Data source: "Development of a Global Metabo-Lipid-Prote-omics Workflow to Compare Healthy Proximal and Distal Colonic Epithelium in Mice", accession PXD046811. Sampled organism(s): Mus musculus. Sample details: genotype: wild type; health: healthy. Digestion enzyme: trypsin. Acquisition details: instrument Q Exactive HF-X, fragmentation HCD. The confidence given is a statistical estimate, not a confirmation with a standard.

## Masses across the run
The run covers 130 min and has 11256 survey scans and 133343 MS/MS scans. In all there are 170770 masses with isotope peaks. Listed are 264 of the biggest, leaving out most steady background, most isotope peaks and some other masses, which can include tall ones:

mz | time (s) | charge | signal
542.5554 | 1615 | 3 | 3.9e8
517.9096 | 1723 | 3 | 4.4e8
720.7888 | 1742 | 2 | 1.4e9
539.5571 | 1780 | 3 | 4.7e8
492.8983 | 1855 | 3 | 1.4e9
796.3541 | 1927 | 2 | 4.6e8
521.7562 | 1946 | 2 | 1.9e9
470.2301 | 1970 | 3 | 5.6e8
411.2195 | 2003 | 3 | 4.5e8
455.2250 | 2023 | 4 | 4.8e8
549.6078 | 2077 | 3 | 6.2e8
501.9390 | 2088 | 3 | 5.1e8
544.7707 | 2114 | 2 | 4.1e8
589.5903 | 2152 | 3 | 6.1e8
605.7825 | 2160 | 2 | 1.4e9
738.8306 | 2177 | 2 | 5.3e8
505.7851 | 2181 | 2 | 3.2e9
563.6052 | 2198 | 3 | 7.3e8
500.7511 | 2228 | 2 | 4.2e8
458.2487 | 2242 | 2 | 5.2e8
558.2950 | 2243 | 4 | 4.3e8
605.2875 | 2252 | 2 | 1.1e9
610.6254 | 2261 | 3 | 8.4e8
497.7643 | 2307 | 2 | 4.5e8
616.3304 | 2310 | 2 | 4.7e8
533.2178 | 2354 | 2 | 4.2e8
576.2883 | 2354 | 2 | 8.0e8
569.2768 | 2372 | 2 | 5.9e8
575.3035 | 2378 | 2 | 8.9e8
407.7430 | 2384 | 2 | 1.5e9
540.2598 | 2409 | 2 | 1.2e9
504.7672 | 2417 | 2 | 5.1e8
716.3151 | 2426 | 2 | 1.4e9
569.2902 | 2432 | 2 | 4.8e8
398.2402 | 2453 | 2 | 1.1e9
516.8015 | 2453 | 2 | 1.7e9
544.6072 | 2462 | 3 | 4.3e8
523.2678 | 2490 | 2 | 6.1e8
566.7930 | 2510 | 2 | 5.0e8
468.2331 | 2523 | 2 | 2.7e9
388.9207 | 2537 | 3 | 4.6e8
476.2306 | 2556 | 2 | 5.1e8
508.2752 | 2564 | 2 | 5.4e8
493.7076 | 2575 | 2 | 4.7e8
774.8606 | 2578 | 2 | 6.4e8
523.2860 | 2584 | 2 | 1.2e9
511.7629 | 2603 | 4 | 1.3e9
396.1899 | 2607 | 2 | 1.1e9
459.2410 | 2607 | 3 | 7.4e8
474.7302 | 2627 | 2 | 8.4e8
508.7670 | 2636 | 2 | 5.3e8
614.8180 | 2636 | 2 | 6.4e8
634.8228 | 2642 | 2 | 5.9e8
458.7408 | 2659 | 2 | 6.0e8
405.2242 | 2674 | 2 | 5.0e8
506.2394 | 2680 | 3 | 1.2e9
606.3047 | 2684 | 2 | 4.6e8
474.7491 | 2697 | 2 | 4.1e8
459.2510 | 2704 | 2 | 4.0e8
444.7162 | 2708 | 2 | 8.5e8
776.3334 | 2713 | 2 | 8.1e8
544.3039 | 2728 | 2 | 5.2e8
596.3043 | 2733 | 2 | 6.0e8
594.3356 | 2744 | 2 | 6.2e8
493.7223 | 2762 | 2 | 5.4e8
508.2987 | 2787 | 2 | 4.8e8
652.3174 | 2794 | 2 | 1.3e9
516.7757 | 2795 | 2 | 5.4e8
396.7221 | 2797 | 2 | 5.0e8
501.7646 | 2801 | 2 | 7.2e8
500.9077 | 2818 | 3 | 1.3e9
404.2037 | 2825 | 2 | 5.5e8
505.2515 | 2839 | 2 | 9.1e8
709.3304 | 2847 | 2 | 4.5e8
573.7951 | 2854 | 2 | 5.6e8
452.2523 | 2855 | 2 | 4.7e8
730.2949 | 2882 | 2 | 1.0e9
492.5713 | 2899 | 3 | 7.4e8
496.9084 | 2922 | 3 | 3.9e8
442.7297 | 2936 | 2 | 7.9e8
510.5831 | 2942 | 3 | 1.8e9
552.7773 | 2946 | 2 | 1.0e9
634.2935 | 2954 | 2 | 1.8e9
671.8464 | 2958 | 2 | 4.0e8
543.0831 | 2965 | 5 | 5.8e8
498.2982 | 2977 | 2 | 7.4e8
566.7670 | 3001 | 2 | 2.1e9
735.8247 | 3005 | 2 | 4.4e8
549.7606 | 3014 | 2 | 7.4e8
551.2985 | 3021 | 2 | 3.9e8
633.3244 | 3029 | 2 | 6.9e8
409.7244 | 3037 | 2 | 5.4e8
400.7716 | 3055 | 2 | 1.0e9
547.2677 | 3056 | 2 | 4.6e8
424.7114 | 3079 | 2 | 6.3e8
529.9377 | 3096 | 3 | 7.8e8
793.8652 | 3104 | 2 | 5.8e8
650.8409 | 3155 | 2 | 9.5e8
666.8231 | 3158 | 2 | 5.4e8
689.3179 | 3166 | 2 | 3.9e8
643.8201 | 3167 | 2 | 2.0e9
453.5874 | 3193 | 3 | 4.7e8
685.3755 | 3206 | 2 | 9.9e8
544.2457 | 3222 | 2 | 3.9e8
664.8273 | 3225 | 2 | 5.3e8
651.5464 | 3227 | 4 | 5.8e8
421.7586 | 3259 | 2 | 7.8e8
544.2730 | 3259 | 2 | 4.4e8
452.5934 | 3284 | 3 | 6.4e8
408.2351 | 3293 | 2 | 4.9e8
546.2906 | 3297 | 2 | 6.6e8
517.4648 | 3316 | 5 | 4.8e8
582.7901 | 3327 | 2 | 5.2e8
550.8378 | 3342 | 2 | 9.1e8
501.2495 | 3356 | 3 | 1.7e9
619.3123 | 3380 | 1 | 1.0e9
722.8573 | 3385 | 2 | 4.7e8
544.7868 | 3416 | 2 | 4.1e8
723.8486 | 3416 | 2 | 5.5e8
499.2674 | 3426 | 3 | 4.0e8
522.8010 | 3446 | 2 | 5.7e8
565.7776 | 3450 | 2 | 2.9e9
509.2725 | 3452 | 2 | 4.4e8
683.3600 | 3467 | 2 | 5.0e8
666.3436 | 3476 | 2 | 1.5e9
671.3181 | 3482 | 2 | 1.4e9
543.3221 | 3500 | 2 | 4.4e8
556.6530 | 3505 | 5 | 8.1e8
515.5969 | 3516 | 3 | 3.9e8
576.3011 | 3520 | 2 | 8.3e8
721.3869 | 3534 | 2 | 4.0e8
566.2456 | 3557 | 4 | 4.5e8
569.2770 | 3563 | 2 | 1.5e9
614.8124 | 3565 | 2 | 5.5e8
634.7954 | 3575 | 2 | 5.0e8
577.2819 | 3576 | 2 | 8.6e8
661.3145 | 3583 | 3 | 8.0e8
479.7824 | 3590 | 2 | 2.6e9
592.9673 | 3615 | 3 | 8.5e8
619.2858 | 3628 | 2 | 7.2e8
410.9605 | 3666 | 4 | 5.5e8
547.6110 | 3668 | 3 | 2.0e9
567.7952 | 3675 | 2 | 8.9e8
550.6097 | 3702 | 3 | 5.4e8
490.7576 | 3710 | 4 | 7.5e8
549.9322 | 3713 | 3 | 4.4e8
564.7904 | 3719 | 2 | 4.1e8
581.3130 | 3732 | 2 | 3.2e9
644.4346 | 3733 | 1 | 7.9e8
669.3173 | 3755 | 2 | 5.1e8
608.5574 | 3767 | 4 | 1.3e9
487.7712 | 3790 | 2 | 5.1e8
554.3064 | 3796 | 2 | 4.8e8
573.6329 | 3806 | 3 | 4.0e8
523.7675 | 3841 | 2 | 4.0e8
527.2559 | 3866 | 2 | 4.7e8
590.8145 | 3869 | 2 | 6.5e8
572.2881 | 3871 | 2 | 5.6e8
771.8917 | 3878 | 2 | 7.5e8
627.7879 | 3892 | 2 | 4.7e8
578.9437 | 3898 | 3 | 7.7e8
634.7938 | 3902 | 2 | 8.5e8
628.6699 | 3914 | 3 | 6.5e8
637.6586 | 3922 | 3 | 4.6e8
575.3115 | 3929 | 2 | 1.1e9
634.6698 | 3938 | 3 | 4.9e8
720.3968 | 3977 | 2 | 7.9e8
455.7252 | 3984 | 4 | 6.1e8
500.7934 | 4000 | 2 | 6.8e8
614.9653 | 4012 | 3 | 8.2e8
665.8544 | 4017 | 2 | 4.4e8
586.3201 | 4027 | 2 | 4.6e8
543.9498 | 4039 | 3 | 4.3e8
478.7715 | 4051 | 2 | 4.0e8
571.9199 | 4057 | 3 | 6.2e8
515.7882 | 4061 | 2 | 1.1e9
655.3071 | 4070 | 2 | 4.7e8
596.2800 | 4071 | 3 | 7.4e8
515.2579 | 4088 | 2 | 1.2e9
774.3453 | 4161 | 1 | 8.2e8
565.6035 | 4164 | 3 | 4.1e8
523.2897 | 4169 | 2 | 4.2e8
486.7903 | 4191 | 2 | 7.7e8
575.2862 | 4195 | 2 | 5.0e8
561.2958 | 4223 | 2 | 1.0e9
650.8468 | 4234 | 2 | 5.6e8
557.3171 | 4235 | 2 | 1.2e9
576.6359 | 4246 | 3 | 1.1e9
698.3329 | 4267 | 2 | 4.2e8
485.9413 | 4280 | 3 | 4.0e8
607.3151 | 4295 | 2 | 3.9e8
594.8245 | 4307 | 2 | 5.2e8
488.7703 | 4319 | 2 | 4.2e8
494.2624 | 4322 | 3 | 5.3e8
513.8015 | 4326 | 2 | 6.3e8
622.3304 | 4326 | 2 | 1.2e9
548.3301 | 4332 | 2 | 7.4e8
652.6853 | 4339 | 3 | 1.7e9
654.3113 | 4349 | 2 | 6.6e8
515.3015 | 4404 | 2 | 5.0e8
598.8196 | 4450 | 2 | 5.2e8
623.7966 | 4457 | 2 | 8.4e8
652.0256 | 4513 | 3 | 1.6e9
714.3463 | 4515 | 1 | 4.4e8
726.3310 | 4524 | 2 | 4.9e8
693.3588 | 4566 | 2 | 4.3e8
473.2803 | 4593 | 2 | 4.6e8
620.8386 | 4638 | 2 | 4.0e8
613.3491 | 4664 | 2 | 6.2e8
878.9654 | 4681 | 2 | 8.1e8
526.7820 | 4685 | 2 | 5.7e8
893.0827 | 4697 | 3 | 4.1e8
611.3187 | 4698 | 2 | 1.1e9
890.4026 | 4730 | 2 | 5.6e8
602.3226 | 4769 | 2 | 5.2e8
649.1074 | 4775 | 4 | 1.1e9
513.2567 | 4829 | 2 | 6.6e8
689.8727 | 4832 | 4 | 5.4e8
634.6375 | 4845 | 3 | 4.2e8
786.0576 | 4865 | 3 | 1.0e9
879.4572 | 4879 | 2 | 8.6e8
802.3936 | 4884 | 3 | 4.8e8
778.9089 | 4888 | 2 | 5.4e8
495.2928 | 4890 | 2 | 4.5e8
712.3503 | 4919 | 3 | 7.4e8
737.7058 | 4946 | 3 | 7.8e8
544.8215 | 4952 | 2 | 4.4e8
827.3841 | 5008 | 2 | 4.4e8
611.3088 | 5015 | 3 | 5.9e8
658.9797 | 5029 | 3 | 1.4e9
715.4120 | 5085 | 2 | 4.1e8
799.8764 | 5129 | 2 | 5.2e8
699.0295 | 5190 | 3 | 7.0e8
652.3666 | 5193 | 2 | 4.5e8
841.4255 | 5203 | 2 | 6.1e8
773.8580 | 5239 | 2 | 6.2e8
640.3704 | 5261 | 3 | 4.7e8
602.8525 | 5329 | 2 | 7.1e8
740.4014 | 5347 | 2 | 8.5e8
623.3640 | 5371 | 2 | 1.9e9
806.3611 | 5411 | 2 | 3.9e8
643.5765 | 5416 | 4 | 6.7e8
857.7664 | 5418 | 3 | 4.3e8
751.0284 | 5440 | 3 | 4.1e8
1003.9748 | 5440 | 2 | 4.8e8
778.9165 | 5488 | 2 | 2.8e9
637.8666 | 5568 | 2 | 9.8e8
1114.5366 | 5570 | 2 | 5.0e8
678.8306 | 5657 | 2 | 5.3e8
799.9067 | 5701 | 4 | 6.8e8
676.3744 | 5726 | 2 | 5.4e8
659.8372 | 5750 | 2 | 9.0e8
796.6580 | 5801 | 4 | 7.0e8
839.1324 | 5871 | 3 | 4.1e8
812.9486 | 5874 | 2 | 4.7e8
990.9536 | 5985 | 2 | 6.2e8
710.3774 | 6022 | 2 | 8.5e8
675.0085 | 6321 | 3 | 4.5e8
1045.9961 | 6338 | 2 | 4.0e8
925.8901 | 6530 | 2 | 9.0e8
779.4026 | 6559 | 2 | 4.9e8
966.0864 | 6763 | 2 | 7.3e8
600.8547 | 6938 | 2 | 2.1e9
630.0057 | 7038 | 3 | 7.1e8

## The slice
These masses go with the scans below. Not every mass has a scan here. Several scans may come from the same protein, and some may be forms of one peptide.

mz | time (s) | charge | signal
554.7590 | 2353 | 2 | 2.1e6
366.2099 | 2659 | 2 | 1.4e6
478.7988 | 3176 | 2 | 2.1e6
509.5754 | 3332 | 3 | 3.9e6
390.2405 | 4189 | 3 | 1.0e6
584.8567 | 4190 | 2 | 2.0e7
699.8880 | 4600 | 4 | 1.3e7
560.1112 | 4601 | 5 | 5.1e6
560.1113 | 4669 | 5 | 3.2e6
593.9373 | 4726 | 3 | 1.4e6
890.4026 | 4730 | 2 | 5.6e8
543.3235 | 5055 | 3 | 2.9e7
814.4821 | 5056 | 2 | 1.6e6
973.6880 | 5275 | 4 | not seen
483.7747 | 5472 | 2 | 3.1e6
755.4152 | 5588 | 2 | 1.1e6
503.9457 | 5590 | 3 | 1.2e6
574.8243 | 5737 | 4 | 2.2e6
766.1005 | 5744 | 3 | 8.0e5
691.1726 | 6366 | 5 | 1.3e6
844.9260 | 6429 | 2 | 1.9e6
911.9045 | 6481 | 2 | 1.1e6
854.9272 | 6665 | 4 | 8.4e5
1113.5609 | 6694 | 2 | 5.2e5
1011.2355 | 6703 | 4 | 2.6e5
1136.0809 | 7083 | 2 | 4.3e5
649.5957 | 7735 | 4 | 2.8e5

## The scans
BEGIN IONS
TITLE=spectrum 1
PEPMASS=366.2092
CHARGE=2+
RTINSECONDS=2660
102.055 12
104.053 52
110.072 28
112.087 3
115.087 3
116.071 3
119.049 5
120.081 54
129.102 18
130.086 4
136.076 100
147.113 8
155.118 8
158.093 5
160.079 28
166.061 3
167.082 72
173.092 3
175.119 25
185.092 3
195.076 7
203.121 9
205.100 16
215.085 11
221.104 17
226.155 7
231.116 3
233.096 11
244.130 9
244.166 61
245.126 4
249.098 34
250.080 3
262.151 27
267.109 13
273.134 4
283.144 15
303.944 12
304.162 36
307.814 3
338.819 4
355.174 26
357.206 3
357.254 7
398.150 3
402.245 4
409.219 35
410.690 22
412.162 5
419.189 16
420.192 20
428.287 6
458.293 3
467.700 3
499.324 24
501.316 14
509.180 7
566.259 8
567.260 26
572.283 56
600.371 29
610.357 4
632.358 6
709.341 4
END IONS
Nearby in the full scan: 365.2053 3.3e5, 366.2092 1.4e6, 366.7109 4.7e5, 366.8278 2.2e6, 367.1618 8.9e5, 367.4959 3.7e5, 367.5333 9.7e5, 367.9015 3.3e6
Interpreted peaks: 104.05: M immonium | 129.10: y1-H2O | 130.09: y1-NH3 | 147.11: y1 | 205.10: a2 | 215.09: b2-H2O | 226.16: y2-H2O | 233.10: b2 | 244.13: internal-TAA | 244.17: y2 | 357.21: p-H2O++ | 357.25: y3 | 428.29: y4 | 499.32: y5 | 600.37: y6
Putative IDs: {"MTAALPK": "99%"}

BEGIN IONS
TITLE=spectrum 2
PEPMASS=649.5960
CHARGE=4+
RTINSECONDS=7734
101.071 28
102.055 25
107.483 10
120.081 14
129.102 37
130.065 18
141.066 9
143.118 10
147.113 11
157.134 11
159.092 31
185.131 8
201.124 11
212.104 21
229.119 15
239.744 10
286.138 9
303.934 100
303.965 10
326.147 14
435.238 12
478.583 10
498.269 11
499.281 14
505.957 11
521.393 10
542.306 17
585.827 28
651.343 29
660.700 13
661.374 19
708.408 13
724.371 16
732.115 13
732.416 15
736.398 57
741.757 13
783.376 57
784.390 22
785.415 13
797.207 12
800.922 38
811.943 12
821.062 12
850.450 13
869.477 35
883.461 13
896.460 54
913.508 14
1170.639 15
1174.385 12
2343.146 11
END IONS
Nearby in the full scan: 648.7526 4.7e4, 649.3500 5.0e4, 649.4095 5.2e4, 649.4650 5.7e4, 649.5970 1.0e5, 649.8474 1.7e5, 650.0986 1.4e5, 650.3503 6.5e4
Interpreted peaks: 101.07: Q immonium | 102.06: E immonium | 120.08: F immonium | 129.10: y1-H2O | 147.11: y1 | 286.14: internal-VEG | 435.24: y8++ | 498.27: b9++ | 585.83: y11++ | 651.34: y12++ | 732.42: y7 | 736.40: y14++ | 783.38: b7 | 800.92: y15++ | 850.45: y16++ | 869.48: y8 | 896.46: b8 | 1170.64: y11
Putative IDs: {"VIHDNFGIVEGLMTTVHAITATQK": "90%"}

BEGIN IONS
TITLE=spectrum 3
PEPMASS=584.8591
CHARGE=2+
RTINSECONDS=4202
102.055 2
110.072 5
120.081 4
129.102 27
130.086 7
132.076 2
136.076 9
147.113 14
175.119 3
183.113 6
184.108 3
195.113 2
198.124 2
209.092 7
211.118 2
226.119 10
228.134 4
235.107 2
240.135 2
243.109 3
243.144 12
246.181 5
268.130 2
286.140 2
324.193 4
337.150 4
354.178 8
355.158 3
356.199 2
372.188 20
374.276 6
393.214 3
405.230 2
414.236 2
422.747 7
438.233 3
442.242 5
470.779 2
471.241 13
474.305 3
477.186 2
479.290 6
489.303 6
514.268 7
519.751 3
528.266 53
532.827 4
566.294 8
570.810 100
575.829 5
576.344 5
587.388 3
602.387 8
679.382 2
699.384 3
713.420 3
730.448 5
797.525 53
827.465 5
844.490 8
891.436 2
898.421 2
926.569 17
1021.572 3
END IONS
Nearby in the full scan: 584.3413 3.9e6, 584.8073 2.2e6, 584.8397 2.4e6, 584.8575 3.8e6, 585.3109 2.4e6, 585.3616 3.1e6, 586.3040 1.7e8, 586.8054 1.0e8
Interpreted peaks: 102.06: E immonium | 175.12: y1 | 226.12: b2-NH3 | 243.14: b2 | 354.18: b3-H2O | 355.16: b3-NH3 | 372.19: b3 | 474.31: y4 | 576.34: p-NH3++ | 587.39: y5 | 797.53: y7 | 926.57: y8
Putative IDs: {"NKEPILSVLR": "99%"}

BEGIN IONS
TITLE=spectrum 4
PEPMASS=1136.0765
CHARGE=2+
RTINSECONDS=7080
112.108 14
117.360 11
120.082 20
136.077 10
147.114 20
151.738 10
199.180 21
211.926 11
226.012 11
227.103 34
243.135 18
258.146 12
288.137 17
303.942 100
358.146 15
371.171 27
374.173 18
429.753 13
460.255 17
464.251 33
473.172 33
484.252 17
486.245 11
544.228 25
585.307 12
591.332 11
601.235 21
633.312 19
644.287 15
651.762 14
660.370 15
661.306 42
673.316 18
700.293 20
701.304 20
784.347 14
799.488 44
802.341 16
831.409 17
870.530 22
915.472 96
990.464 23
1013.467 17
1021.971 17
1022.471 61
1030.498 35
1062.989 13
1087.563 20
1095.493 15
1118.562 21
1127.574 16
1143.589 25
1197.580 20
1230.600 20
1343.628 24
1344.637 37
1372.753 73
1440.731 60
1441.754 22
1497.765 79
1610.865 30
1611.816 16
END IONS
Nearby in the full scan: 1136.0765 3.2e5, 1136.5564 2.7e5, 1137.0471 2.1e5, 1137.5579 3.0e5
Interpreted peaks: 147.11: y1 | 243.14: b2 | 258.15: y2-NH3 | 288.14: internal-MGV | 374.17: b3 | 460.26: y4 | 544.23: b5-H2O | 633.31: a6 | 661.31: b6 | 831.41: b8 | 915.47: y8 | 1013.47: y9-NH3 | 1030.50: y9 | 1127.57: p-NH3++ | 1143.59: y10 | 1230.60: y11 | 1440.73: y13 | 1497.77: y14 | 1610.87: y15
Putative IDs: {"ELMMGVLGPLSIDPNMLNAQK": "90%"}

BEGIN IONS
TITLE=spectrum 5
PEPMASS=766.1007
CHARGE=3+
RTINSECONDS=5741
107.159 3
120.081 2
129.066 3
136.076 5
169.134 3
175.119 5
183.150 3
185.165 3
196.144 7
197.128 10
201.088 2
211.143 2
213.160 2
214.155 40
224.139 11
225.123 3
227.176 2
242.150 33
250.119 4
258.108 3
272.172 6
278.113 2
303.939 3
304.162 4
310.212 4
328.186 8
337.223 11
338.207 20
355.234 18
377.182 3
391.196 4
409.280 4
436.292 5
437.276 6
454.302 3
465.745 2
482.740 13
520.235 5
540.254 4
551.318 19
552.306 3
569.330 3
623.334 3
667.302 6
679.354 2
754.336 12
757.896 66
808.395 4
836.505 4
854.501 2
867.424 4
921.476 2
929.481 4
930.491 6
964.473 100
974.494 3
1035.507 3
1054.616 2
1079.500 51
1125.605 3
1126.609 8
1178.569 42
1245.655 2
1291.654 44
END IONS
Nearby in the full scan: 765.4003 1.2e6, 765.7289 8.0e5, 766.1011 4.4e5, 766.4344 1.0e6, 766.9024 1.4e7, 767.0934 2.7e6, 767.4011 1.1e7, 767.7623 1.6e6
Interpreted peaks: 136.08: Y immonium | 175.12: y1 | 250.12: a2 | 278.11: b2 | 391.20: b3 | 836.51: y7 | 929.48: b7 | 1245.66: b10-NH3
Putative IDs: {"NYLLVYYPHVVVPPLPEKR": "50%"}

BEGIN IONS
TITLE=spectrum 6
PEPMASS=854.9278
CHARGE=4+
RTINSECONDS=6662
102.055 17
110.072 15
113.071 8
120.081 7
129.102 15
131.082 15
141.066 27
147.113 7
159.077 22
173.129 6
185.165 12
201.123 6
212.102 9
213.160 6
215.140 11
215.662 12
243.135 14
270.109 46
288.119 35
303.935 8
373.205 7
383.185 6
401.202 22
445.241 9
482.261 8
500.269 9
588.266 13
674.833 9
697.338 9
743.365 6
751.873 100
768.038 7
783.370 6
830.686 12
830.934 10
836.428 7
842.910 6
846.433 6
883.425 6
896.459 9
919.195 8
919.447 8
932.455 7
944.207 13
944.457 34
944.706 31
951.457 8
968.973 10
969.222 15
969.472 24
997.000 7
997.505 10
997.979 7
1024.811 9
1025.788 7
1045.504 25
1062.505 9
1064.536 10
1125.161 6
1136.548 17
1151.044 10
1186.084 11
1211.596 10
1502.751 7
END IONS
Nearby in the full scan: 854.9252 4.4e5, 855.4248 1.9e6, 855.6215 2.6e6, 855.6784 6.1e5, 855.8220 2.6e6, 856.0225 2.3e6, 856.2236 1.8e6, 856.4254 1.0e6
Interpreted peaks: 102.06: E immonium | 110.07: H immonium | 120.08: F immonium | 129.10: y1-H2O | 147.11: y1 | 185.17: a2 | 213.16: b2 | 383.19: b7-H2O++ | 445.24: y5 | 783.37: b7 | 896.46: b8 | 1211.60: y23++
Putative IDs: {"VIHDNFGIVEGLMTTVHAITATQKT[Phospho]VDGPSGK": "20%", "VIHDNFGIVEGLMTTVHAIT[Phospho]ATQKTVDGPSGK": "10%", "VIHDNFGIVEGLMTTVHAITAT[Phospho]QKTVDGPSGK": "10%", "VIHDNFGIVEGLMTT[Phospho]VHAITATQKTVDGPSGK": "10%"}

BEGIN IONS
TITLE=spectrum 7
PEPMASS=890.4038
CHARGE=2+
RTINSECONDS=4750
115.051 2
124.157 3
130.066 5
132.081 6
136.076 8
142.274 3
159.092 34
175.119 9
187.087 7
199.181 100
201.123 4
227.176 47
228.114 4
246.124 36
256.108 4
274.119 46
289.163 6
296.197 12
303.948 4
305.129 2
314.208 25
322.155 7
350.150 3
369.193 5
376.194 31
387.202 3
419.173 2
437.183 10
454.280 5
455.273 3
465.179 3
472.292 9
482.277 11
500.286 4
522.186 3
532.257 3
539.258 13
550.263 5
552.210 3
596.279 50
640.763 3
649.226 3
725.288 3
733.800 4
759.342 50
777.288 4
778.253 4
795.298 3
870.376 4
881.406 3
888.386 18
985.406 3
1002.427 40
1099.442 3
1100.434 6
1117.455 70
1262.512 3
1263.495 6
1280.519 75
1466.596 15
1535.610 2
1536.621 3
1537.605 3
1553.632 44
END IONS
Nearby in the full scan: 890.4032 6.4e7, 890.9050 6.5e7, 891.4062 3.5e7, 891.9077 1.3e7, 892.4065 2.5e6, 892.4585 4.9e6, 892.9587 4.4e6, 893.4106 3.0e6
Interpreted peaks: 136.08: Y immonium | 159.09: W immonium | 175.12: y1 | 199.18: a2 | 201.12: internal-IS | 227.18: b2 | 246.12: internal-SW-CO | 256.11: internal-SW-H2O | 274.12: internal-SW | 289.16: y2 | 296.20: b3-H2O | 314.21: b3 | 322.16: internal-WY-CO | 350.15: internal-WY | 369.19: internal-ISW-H2O | 376.19: y3 | 387.20: internal-ISW | 419.17: internal-SWY-H2O | 437.18: internal-SWY | 465.18: internal-WYD | 472.29: a4 | 482.28: b4-H2O | 500.29: b4 | 522.19: internal-YDNE | 539.26: y4 | 550.26: internal-ISWY | 552.21: internal-SWYD | 596.28: y5 | 640.76: y10++ | 725.29: y11-NH3++ | 733.80: y11++ | 759.34: y6 | 870.38: y7-H2O | 888.39: y7 | 985.41: y8-NH3 | 1002.43: y8 | 1099.44: y9-H2O | 1100.43: y9-NH3 | 1117.46: y9 | 1262.51: y10-H2O | 1263.50: y10-NH3 | 1280.52: y10 | 1466.60: y11 | 1535.61: y12-H2O | 1536.62: y12-H2O isotope | 1553.63: y12
Putative IDs: {"LISWYDNEYGYSNR": "99%"}

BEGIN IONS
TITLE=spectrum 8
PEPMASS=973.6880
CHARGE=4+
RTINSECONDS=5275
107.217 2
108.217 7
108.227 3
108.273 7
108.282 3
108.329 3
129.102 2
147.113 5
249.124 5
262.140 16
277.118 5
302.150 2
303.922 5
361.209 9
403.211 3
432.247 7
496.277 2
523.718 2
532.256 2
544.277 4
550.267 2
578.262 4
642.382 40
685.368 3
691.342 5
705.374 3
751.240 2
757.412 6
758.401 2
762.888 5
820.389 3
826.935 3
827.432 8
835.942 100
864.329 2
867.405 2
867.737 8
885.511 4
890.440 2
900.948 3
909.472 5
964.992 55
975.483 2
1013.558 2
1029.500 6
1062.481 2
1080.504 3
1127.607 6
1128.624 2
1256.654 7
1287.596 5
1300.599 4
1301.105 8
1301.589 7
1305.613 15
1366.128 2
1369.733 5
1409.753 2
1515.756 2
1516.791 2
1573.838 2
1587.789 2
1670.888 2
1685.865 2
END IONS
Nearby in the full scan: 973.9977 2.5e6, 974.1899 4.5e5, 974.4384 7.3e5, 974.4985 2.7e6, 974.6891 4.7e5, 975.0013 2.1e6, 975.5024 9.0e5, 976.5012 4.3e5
Interpreted peaks: 129.10: y1-H2O | 147.11: y1 | 751.24: b6 | 864.33: b7 | 867.41: y21+++ | 1300.60: y21++ | 1301.11: y21++ isotope
Putative IDs: {"C[Carbamidomethyl]EDC[Carbamidomethyl]SVLLSVEPTDQGC[Carbamidomethyl]YPLNDHLFC[Carbamidomethyl]KPC[Carbamidomethyl]HLK": "60%"}
Probable co-eluting peptide: EFPGFLENQKDPLAVDK, charge 2, m/z 974.00; its peaks: 262.14: y2 | 277.12: b2 | 361.21: y3 | 432.25: y4 | 578.26: b5 | 642.38: y6 | 691.34: b6 | 757.41: y7 | 820.39: b7 | 885.51: y8 | 1127.61: y10 | 1256.65: y11 | 1305.61: b11 | 1369.73: y12 | 1515.76: b13 | 1670.89: y15 | 1685.87: b15

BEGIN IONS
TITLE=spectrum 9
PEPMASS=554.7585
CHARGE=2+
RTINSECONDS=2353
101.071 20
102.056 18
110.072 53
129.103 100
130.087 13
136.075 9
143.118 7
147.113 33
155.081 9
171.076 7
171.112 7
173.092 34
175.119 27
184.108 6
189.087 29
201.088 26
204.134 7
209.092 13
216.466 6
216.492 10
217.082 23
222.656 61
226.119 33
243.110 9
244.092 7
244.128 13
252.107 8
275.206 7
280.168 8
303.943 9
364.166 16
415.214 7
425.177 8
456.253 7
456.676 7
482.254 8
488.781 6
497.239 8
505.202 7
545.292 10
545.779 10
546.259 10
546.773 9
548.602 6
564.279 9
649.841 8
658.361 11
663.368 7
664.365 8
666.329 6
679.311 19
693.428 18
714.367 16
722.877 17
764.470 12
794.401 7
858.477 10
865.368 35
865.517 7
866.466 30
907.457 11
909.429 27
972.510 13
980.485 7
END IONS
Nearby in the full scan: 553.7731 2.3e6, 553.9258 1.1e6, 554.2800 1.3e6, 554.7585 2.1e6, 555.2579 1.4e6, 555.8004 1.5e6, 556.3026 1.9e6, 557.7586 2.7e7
Interpreted peaks: 129.10: y1-H2O | 130.09: y1-NH3 | 147.11: y1 | 204.13: y2 | 226.12: b2-H2O | 244.13: b2 | 364.17: y3 | 497.24: y8++ | 564.28: y5 | 679.31: y6
Putative IDs: {"DKWDTVC[Carbamidomethyl]GK": "99%"}

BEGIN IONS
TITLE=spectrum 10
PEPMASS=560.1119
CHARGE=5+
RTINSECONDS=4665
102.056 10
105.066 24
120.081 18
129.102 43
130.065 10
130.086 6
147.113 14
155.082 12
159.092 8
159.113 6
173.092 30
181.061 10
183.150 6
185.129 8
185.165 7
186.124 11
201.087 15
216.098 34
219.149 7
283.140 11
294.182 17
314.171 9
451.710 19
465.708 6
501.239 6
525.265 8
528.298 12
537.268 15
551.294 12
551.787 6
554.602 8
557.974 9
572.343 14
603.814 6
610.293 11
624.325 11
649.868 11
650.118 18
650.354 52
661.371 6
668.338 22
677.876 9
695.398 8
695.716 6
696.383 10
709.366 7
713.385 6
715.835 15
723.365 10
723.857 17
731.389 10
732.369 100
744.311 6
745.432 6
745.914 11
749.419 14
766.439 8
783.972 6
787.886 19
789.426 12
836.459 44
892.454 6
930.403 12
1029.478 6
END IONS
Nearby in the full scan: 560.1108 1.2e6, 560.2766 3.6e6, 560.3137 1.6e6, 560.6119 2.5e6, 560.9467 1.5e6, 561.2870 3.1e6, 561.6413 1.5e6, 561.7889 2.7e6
Interpreted peaks: 102.06: E immonium | 120.08: F immonium | 129.10: y1-H2O | 130.09: y1-NH3 | 147.11: y1 | 173.09: a2 | 201.09: b2 | 557.97: y14+++ | 572.34: y5 | 624.33: y10++ | 695.40: y18+++ | 713.39: b7 | 731.39: y12++ | 766.44: b15-H2O++ | 836.46: y14++
Putative IDs: {"AEN[Deamidated]GKLVINGKPITIFQERDPTNIK": "80%"}

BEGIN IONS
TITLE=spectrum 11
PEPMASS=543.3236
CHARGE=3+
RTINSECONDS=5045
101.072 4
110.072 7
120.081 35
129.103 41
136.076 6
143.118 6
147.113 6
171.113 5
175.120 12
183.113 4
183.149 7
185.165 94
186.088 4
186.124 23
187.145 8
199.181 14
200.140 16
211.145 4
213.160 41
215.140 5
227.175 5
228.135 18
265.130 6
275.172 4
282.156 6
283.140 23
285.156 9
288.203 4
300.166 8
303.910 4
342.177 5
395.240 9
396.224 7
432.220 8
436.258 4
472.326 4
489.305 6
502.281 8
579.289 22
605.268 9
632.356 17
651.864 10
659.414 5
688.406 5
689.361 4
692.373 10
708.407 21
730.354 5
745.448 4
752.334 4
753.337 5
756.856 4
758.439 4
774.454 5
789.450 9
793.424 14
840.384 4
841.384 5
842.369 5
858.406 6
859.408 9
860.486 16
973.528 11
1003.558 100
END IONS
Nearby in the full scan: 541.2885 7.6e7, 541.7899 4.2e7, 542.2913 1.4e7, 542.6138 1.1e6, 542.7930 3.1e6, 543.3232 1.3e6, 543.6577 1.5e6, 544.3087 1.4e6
Interpreted peaks: 101.07: Q immonium | 120.08: F immonium | 175.12: y1 | 183.15: internal-PI-CO | 185.17: a2 | 186.12: internal-GK | 187.15: internal-IT-CO | 200.14: internal-IN-CO | 211.15: internal-PI | 213.16: b2 | 215.14: internal-IT | 228.14: internal-IN | 285.16: internal-ING | 300.17: internal-NGK | 432.22: y3 | 502.28: y8++ | 579.29: y4 | 651.86: y11++ | 692.37: y5 | 708.41: y12++ | 793.42: y6 | 1003.56: y8
Putative IDs: {"LVINGKPITIFQER": "99%"}
Probable co-eluting peptide: DREGFFTNGLTLGAK, charge 3, m/z 542.62; its peaks: 147.11: y1 | 275.17: y3 | 489.31: y5 | 605.27: b5 | 659.41: y7 | 752.33: b6

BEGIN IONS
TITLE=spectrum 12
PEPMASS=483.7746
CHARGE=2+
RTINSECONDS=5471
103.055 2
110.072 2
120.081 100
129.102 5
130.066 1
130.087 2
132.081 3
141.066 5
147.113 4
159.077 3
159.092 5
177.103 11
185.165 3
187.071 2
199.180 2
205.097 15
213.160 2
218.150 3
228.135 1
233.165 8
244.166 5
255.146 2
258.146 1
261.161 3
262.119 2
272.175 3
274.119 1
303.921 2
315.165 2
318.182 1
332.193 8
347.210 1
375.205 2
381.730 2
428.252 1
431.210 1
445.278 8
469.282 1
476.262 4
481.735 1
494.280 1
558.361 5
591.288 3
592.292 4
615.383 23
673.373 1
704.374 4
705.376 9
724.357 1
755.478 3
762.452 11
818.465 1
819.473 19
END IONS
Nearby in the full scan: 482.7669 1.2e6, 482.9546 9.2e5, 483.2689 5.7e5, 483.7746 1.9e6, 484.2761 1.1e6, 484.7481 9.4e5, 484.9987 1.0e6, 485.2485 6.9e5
Interpreted peaks: 120.08: F immonium | 129.10: y1-H2O | 130.09: y1-NH3 | 147.11: y1 | 177.10: a2 | 205.10: b2 | 218.15: y2 | 228.14: internal-LN | 262.12: internal-GFG | 315.17: y3-NH3 | 318.18: internal-FGL | 332.19: y3 | 375.21: internal-GFGL | 381.73: y7++ | 428.25: y4-NH3 | 445.28: y4 | 558.36: y5 | 615.38: y6 | 762.45: y7 | 819.47: y8
Putative IDs: {"FGFGLLNAK": "99%"}

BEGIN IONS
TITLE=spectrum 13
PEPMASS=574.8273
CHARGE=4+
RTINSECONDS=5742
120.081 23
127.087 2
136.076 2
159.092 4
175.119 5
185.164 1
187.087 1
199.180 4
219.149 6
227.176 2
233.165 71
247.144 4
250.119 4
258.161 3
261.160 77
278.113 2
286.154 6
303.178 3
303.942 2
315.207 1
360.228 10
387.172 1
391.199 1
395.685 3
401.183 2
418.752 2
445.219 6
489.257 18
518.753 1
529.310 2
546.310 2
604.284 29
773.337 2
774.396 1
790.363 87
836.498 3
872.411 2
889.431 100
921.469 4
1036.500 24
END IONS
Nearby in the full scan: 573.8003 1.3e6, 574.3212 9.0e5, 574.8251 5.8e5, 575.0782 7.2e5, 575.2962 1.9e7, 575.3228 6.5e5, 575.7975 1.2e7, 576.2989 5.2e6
Interpreted peaks: 136.08: Y immonium | 175.12: y1 | 250.12: a2 | 278.11: b2 | 391.20: b3 | 418.75: y7++ | 529.31: y4 | 836.50: y7
Putative IDs: {"NYLLVYYPHVVVPPLPEKR": "90%"}
Probable co-eluting peptide: IFVWDWQR, charge 2, m/z 575.30; its peaks: 261.16: b2 | 303.18: y2 | 360.23: b3 | 489.26: y3 | 546.31: b4 | 604.28: y4 | 790.36: y5 | 889.43: y6 | 1036.50: y7

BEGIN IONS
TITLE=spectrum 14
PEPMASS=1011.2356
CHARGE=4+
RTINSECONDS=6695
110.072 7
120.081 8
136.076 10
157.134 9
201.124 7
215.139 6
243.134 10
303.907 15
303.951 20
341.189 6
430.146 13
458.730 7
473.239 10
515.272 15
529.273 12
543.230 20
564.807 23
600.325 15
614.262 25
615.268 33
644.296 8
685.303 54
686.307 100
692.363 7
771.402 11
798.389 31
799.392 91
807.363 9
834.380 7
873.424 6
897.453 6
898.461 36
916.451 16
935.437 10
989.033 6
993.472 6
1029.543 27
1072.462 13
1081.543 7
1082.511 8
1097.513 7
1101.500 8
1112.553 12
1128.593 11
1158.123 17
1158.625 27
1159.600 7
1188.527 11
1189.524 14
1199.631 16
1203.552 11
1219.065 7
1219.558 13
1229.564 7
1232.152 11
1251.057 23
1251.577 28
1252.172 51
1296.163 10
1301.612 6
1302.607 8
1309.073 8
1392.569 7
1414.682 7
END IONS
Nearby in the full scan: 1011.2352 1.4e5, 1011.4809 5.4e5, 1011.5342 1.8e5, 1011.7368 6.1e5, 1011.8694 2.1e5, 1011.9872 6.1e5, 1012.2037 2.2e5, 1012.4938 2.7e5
Interpreted peaks: 110.07: H immonium | 120.08: F immonium | 136.08: Y immonium | 341.19: y3 | 458.73: b9++ | 473.24: internal-DPFI | 515.27: b10++ | 529.27: y5 | 564.81: b11++ | 600.33: b12++ | 615.27: y10++ | 644.30: y6 | 771.40: b15++ | 807.36: y7 | 834.38: y20+++ | 898.46: b9-H2O | 916.45: b9 | 935.44: y8 | 993.47: y34++++ | 1029.54: b10 | 1072.46: y17++ | 1082.51: y9 | 1112.55: b21-NH3++ | 1128.59: b11 | 1199.63: b12 | 1219.07: y20-CH4SO++ | 1219.56: y20-CH4SO++ isotope | 1251.06: y20++ | 1392.57: y11
Putative IDs: {"AAIC[Carbamidomethyl]SGKVEIVAINDPFIDLNYM[Oxidation]VYM[Oxidation]FQYDSTHGK": "90%"}

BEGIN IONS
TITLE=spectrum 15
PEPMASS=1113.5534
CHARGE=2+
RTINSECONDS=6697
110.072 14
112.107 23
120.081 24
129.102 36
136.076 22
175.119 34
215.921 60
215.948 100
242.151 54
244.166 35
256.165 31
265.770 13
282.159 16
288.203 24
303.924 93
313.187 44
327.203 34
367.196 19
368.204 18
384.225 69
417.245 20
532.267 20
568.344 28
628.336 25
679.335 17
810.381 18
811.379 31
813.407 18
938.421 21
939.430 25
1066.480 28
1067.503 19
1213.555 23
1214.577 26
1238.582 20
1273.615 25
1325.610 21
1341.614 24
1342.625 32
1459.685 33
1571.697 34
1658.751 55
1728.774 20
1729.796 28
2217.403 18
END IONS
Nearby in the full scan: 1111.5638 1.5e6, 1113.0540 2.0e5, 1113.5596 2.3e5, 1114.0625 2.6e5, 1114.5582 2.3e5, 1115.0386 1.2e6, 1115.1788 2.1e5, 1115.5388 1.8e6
Interpreted peaks: 120.08: F immonium | 175.12: y1 | 242.15: b2 | 256.17: internal-AAL | 288.20: y2 | 313.19: b3 | 327.20: internal-AALA | 367.20: b4-NH3 | 384.23: b4 | 417.25: y3 | 532.27: y4 | 568.34: b6 | 679.34: y5 | 810.38: y6 | 938.42: y7 | 939.43: y7 isotope | 1066.48: y8 | 1213.56: y9 | 1341.61: y10 | 1342.63: y10 isotope | 1571.70: y12 | 1658.75: y13 | 1729.80: y14
Putative IDs: {"LQAALASTQ[Deamidated]QFQQMFDELR": "60%", "LQAALASTQQ[Deamidated]FQQMFDELR": "35%"}

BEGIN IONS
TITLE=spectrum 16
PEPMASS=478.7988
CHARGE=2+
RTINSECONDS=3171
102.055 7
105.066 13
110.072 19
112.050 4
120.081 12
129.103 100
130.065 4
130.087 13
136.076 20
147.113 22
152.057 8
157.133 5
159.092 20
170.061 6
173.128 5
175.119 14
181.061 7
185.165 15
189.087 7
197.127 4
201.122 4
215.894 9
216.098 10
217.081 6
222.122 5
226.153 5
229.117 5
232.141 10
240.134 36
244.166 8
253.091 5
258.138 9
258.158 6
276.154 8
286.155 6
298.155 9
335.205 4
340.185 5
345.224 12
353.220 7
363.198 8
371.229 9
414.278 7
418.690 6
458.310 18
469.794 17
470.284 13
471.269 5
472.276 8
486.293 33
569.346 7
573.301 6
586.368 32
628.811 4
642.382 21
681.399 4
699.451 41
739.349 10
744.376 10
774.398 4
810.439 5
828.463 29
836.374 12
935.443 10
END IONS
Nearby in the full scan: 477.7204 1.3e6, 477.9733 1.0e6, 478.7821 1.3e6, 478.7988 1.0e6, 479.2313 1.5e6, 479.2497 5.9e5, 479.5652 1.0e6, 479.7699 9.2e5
Interpreted peaks: 102.06: a1 | 175.12: y1 | 232.14: y2 | 240.13: b2-H2O | 345.22: y3 | 353.22: b3-H2O | 371.23: b3 | 414.28: y7++ | 458.31: y4 | 469.79: p-H2O++ | 470.28: p-NH3++ | 569.35: y5-NH3 | 586.37: y5 | 699.45: y6
Putative IDs: {"EKIQLLGR": "99%"}
Probable co-eluting peptide: KWGVPIEK, charge 2, m/z 478.78; its peaks: 147.11: y1 | 276.15: y2 | 471.27: b4 | 486.29: y4 | 642.38: y6 | 828.46: y7

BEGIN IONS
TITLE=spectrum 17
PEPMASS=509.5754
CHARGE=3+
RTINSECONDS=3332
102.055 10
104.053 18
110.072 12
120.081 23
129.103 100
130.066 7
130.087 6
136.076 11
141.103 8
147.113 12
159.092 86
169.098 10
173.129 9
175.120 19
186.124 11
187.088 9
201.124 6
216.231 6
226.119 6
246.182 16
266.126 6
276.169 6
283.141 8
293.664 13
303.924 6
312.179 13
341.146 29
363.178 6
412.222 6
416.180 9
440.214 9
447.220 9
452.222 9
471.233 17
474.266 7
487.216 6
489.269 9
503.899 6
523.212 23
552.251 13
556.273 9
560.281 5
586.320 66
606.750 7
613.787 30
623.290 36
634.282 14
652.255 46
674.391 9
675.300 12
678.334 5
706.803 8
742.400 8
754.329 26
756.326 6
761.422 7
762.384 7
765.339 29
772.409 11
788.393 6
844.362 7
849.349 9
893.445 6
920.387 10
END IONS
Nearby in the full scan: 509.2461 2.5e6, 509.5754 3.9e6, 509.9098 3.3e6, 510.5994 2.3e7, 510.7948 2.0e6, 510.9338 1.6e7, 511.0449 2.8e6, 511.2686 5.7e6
Interpreted peaks: 102.06: E immonium | 104.05: M immonium | 120.08: F immonium | 175.12: y1 | 283.14: b3-H2O | 363.18: y3 | 416.18: b4 | 447.22: y7++ | 452.22: y11+++ | 471.23: y12+++ | 487.22: b5 | 503.90: p-NH3+++ | 523.21: y4 | 556.27: y9++ | 613.79: y10++ | 634.28: b6 | 652.26: y5 | 762.38: b7 | 765.34: y6 | 893.45: y7
Putative IDs: {"DGKDAFKIEC[Carbamidomethyl]MGR": "99%"}
Probable co-eluting peptide: AGHASGAAMWPGADVK, charge 3, m/z 509.25; its peaks: 147.11: y1 | 246.18: y2 | 266.13: b3 | 489.27: y5 | 552.25: b7 | 586.32: y6 | 623.29: b8 | 754.33: b9

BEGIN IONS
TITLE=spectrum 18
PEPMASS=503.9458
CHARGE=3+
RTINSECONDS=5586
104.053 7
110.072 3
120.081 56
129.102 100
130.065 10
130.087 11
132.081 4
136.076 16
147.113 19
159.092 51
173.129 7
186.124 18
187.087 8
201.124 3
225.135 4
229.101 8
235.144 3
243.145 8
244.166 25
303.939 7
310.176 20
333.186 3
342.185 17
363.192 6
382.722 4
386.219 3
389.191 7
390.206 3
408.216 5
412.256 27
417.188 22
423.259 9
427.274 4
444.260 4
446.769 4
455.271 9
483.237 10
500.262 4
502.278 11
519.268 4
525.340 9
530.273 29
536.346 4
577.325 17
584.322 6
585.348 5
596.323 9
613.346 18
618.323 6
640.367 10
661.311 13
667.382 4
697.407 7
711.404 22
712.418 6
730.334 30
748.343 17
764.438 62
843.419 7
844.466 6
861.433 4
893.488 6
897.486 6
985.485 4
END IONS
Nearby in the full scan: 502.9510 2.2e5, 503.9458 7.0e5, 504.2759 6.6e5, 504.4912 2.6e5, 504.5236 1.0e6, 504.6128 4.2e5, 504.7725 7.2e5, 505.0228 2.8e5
Interpreted peaks: 129.10: y1-H2O | 130.09: y1-NH3 | 147.11: y1 | 159.09: W immonium | 244.17: y2 | 386.22: b3 | 412.26: y4 | 483.24: b4-NH3 | 500.26: b4 | 525.34: y5 | 585.35: a5 | 596.32: b5-NH3 | 613.35: b5 | 640.37: y6 | 711.40: y7 | 897.49: y8 | 985.49: b8
Putative IDs: {"KAWNIWADIPAPK": "99%"}

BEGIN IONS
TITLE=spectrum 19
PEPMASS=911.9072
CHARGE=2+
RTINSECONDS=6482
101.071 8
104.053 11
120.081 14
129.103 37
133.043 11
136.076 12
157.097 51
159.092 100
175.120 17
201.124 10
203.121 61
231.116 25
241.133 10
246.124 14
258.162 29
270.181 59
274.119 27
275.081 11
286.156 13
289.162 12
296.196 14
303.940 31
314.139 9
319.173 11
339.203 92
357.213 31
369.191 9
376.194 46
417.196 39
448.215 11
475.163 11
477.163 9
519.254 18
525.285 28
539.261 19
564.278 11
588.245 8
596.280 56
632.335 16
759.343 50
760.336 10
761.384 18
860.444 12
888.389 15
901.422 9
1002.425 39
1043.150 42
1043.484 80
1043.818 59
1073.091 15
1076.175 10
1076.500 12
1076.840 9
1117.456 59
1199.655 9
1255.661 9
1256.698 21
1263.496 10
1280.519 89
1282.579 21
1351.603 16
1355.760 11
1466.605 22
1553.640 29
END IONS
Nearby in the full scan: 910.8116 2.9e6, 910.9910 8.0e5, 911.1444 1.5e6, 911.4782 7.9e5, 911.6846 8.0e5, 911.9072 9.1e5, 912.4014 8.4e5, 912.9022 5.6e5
Against scan 7, this peptide measures about 43.01 Da heavier. Shared peaks include that scan's y5, y6, y7, y8, y9, y10, y11 and y12. Shifted by that mass: scan 7's b2 to 270.18, b3 to 357.21.
Interpreted peaks: 129.10: a1 | 136.08: Y immonium | 157.10: b1 | 159.09: W immonium | 175.12: y1 | 201.12: internal-IS | 246.12: internal-SW-CO | 270.18: b2 | 274.12: internal-SW | 289.16: y2 | 339.20: b3-H2O | 357.21: b3 | 376.19: y3 | 525.29: b4-H2O | 539.26: y4 | 596.28: y5 | 759.34: y6 | 888.39: y7 | 1002.43: y8 | 1117.46: y9 | 1263.50: y10-NH3 | 1280.52: y10 | 1466.61: y11 | 1553.64: y12
Putative IDs: {"[Carbamyl]-LISWYDNEYGYSNR": "90%"}

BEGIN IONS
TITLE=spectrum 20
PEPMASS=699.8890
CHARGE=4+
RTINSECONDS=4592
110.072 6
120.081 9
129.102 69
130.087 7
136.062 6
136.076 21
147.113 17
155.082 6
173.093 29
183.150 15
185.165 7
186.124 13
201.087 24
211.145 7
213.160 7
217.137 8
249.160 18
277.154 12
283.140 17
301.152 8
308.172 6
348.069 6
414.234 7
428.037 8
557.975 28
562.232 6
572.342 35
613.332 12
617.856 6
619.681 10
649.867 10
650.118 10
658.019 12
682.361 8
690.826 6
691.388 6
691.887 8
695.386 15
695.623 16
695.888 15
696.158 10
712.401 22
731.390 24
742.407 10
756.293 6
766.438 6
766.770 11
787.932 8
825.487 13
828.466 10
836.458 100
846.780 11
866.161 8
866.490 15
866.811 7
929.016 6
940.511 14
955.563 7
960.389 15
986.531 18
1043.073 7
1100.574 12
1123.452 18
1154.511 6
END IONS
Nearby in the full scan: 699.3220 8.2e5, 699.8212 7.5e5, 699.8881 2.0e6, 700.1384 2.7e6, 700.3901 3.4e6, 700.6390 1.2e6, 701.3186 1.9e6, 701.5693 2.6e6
Interpreted peaks: 120.08: F immonium | 129.10: y1-H2O | 130.09: y1-NH3 | 147.11: y1 | 173.09: a2 | 183.15: internal-PI-CO | 185.17: internal-LV-CO | 186.12: internal-GK | 201.09: b2 | 211.15: internal-PI | 213.16: internal-LV | 301.15: internal-N[Deamidated]GK | 414.23: internal-IN[Deamidated]GK | 557.98: y14+++ | 572.34: y5 | 613.33: b6 | 619.68: y16+++ | 649.87: y23++++ | 650.12: y23++++ isotope | 658.02: y17+++ | 695.39: p-H2O++++ | 712.40: b7 | 731.39: y12++ | 742.41: b20+++ | 766.44: y20+++ | 766.77: y20+++ isotope | 787.93: y13++ | 825.49: b8 | 836.46: y14++ | 866.16: y23+++ | 866.49: y23+++ isotope | 929.02: y16++ | 940.51: b9 | 986.53: y17++ | 1043.07: y18++ | 1100.57: y9
Putative IDs: {"AENGKLVIN[Deamidated]GKPITIFQERDPTNIK": "99%"}

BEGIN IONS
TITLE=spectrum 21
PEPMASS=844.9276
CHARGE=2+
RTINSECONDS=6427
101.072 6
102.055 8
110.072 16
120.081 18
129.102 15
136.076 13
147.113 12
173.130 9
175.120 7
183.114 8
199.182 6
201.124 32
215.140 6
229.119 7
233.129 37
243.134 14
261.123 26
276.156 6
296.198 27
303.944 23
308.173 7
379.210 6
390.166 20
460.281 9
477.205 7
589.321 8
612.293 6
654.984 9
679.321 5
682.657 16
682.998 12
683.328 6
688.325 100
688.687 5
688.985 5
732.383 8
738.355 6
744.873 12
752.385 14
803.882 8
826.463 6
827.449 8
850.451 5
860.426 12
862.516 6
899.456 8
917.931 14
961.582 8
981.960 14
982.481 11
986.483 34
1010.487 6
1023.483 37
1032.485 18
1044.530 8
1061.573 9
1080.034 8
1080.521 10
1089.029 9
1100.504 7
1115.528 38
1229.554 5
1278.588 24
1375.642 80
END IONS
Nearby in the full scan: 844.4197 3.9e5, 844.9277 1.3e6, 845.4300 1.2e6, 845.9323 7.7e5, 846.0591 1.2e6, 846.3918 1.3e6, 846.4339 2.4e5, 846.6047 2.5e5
Interpreted peaks: 102.06: E immonium | 120.08: F immonium | 129.10: y1-H2O | 136.08: Y immonium | 147.11: y1 | 173.13: a2 | 183.11: b2-H2O | 201.12: b2 | 215.14: internal-LE-CO | 233.13: internal-PY-CO | 243.13: internal-LE | 261.12: internal-PY | 276.16: y2 | 296.20: b3-H2O | 390.17: internal-PYE | 460.28: y4 | 589.32: y5 | 679.32: y11-H2O++ | 688.33: y11++ | 744.87: y12++ | 752.39: y6 | 899.46: y7 | 986.48: y8 | 1115.53: y9 | 1278.59: y10 | 1375.64: y11
Putative IDs: {"LSIPYESFYEALEK": "99%"}

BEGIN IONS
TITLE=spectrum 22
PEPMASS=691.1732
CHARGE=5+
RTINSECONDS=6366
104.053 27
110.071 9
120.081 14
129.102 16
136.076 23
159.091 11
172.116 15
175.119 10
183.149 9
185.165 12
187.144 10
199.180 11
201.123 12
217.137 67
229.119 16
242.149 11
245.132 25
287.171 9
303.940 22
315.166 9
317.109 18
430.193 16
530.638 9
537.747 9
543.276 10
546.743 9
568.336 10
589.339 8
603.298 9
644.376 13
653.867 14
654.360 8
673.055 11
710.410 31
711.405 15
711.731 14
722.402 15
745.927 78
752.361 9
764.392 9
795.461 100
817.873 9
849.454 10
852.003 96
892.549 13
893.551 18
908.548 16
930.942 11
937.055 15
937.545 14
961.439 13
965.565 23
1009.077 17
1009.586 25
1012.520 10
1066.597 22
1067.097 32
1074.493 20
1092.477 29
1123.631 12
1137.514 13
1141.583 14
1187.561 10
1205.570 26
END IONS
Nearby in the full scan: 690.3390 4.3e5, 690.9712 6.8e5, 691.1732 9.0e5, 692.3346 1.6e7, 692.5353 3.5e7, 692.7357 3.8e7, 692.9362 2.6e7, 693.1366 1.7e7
Interpreted peaks: none made
Putative IDs: no reliable match

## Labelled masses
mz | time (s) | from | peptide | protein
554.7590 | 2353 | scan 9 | DKWDTVC[Carbamidomethyl]GK | Macf1
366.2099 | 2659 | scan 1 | MTAALPK | Pcsk1
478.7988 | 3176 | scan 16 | EKIQLLGR | Aldh7a1
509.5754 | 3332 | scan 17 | DGKDAFKIEC[Carbamidomethyl]MGR | Fblim1
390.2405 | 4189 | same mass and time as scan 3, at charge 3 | NKEPILSVLR | Mettl26
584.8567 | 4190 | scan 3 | NKEPILSVLR | Mettl26
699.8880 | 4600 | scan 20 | AENGKLVIN[Deamidated]GKPITIFQERDPTNIK | Gapdh
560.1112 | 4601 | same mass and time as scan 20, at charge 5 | AENGKLVIN[Deamidated]GKPITIFQERDPTNIK | Gapdh
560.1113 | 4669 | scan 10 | AEN[Deamidated]GKLVINGKPITIFQERDPTNIK (uncertain) | Gapdh, if the peptide is right
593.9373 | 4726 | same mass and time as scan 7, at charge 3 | LISWYDNEYGYSNR | Gapdh
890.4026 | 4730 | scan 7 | LISWYDNEYGYSNR | Gapdh
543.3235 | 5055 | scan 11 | LVINGKPITIFQER | Gapdh
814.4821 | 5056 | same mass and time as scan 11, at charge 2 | LVINGKPITIFQER | Gapdh
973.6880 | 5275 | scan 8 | C[Carbamidomethyl]EDC[Carbamidomethyl]SVLLSVEPTDQGC[Carbamidomethyl]YPLNDHLFC[Carbamidomethyl]KPC[Carbamidomethyl]HLK (uncertain) | Fblim1, if the peptide is right
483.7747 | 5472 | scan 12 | FGFGLLNAK | Pcsk1
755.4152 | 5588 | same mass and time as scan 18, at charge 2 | KAWNIWADIPAPK | Aldh7a1
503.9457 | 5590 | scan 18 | KAWNIWADIPAPK | Aldh7a1
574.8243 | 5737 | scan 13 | NYLLVYYPHVVVPPLPEKR | Snx4
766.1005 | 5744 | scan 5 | NYLLVYYPHVVVPPLPEKR (only a guess) | Snx4, if the peptide is right
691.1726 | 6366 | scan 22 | no label | -
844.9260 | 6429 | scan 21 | LSIPYESFYEALEK | Pcsk1
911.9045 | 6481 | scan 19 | [Carbamyl]-LISWYDNEYGYSNR | Gapdh
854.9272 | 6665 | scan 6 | VIHDNFGIVEGLMTTVHAITATQKT[Phospho]VDGPSGK (only a guess) | Gapdh, if the peptide is right
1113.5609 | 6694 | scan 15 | LQAALASTQ[Deamidated]QFQQMFDELR (site uncertain) | Macf1
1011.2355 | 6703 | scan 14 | AAIC[Carbamidomethyl]SGKVEIVAINDPFIDLNYM[Oxidation]VYM[Oxidation]FQYDSTHGK | Gapdh
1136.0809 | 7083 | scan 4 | ELMMGVLGPLSIDPNMLNAQK | a variant or close relative of Macf1
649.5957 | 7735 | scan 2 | VIHDNFGIVEGLMTTVHAITATQK | Gapdh

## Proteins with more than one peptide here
- Scans 1, 12 and 21: 3 peptides of Neuroendocrine convertase 1 (Pcsk1, P63239). These scans cover residues 137-143, 439-447 and 693-706 of its 753 residues.
- Scans 2, 7, 11, 14, 19 and 20: 5 peptides of Glyceraldehyde-3-phosphate dehydrogenase (Gapdh, P16858). These scans cover residues 19-53, 60-84, 161-184 and 308-321 of its 333 residues. Scans 6 and 10 may belong here too.
- Scans 4, 9 and 15: 3 peptides of Microtubule-actin cross-linking factor 1, isoforms 1/2/3/4 (Macf1, Q9QXZ0) or of its close relatives.
- Scans 16 and 18: 2 peptides of Alpha-aminoadipic semialdehyde dehydrogenase (Aldh7a1, Q9DBF1). These scans cover residues 97-109 and 123-130 of its 539 residues.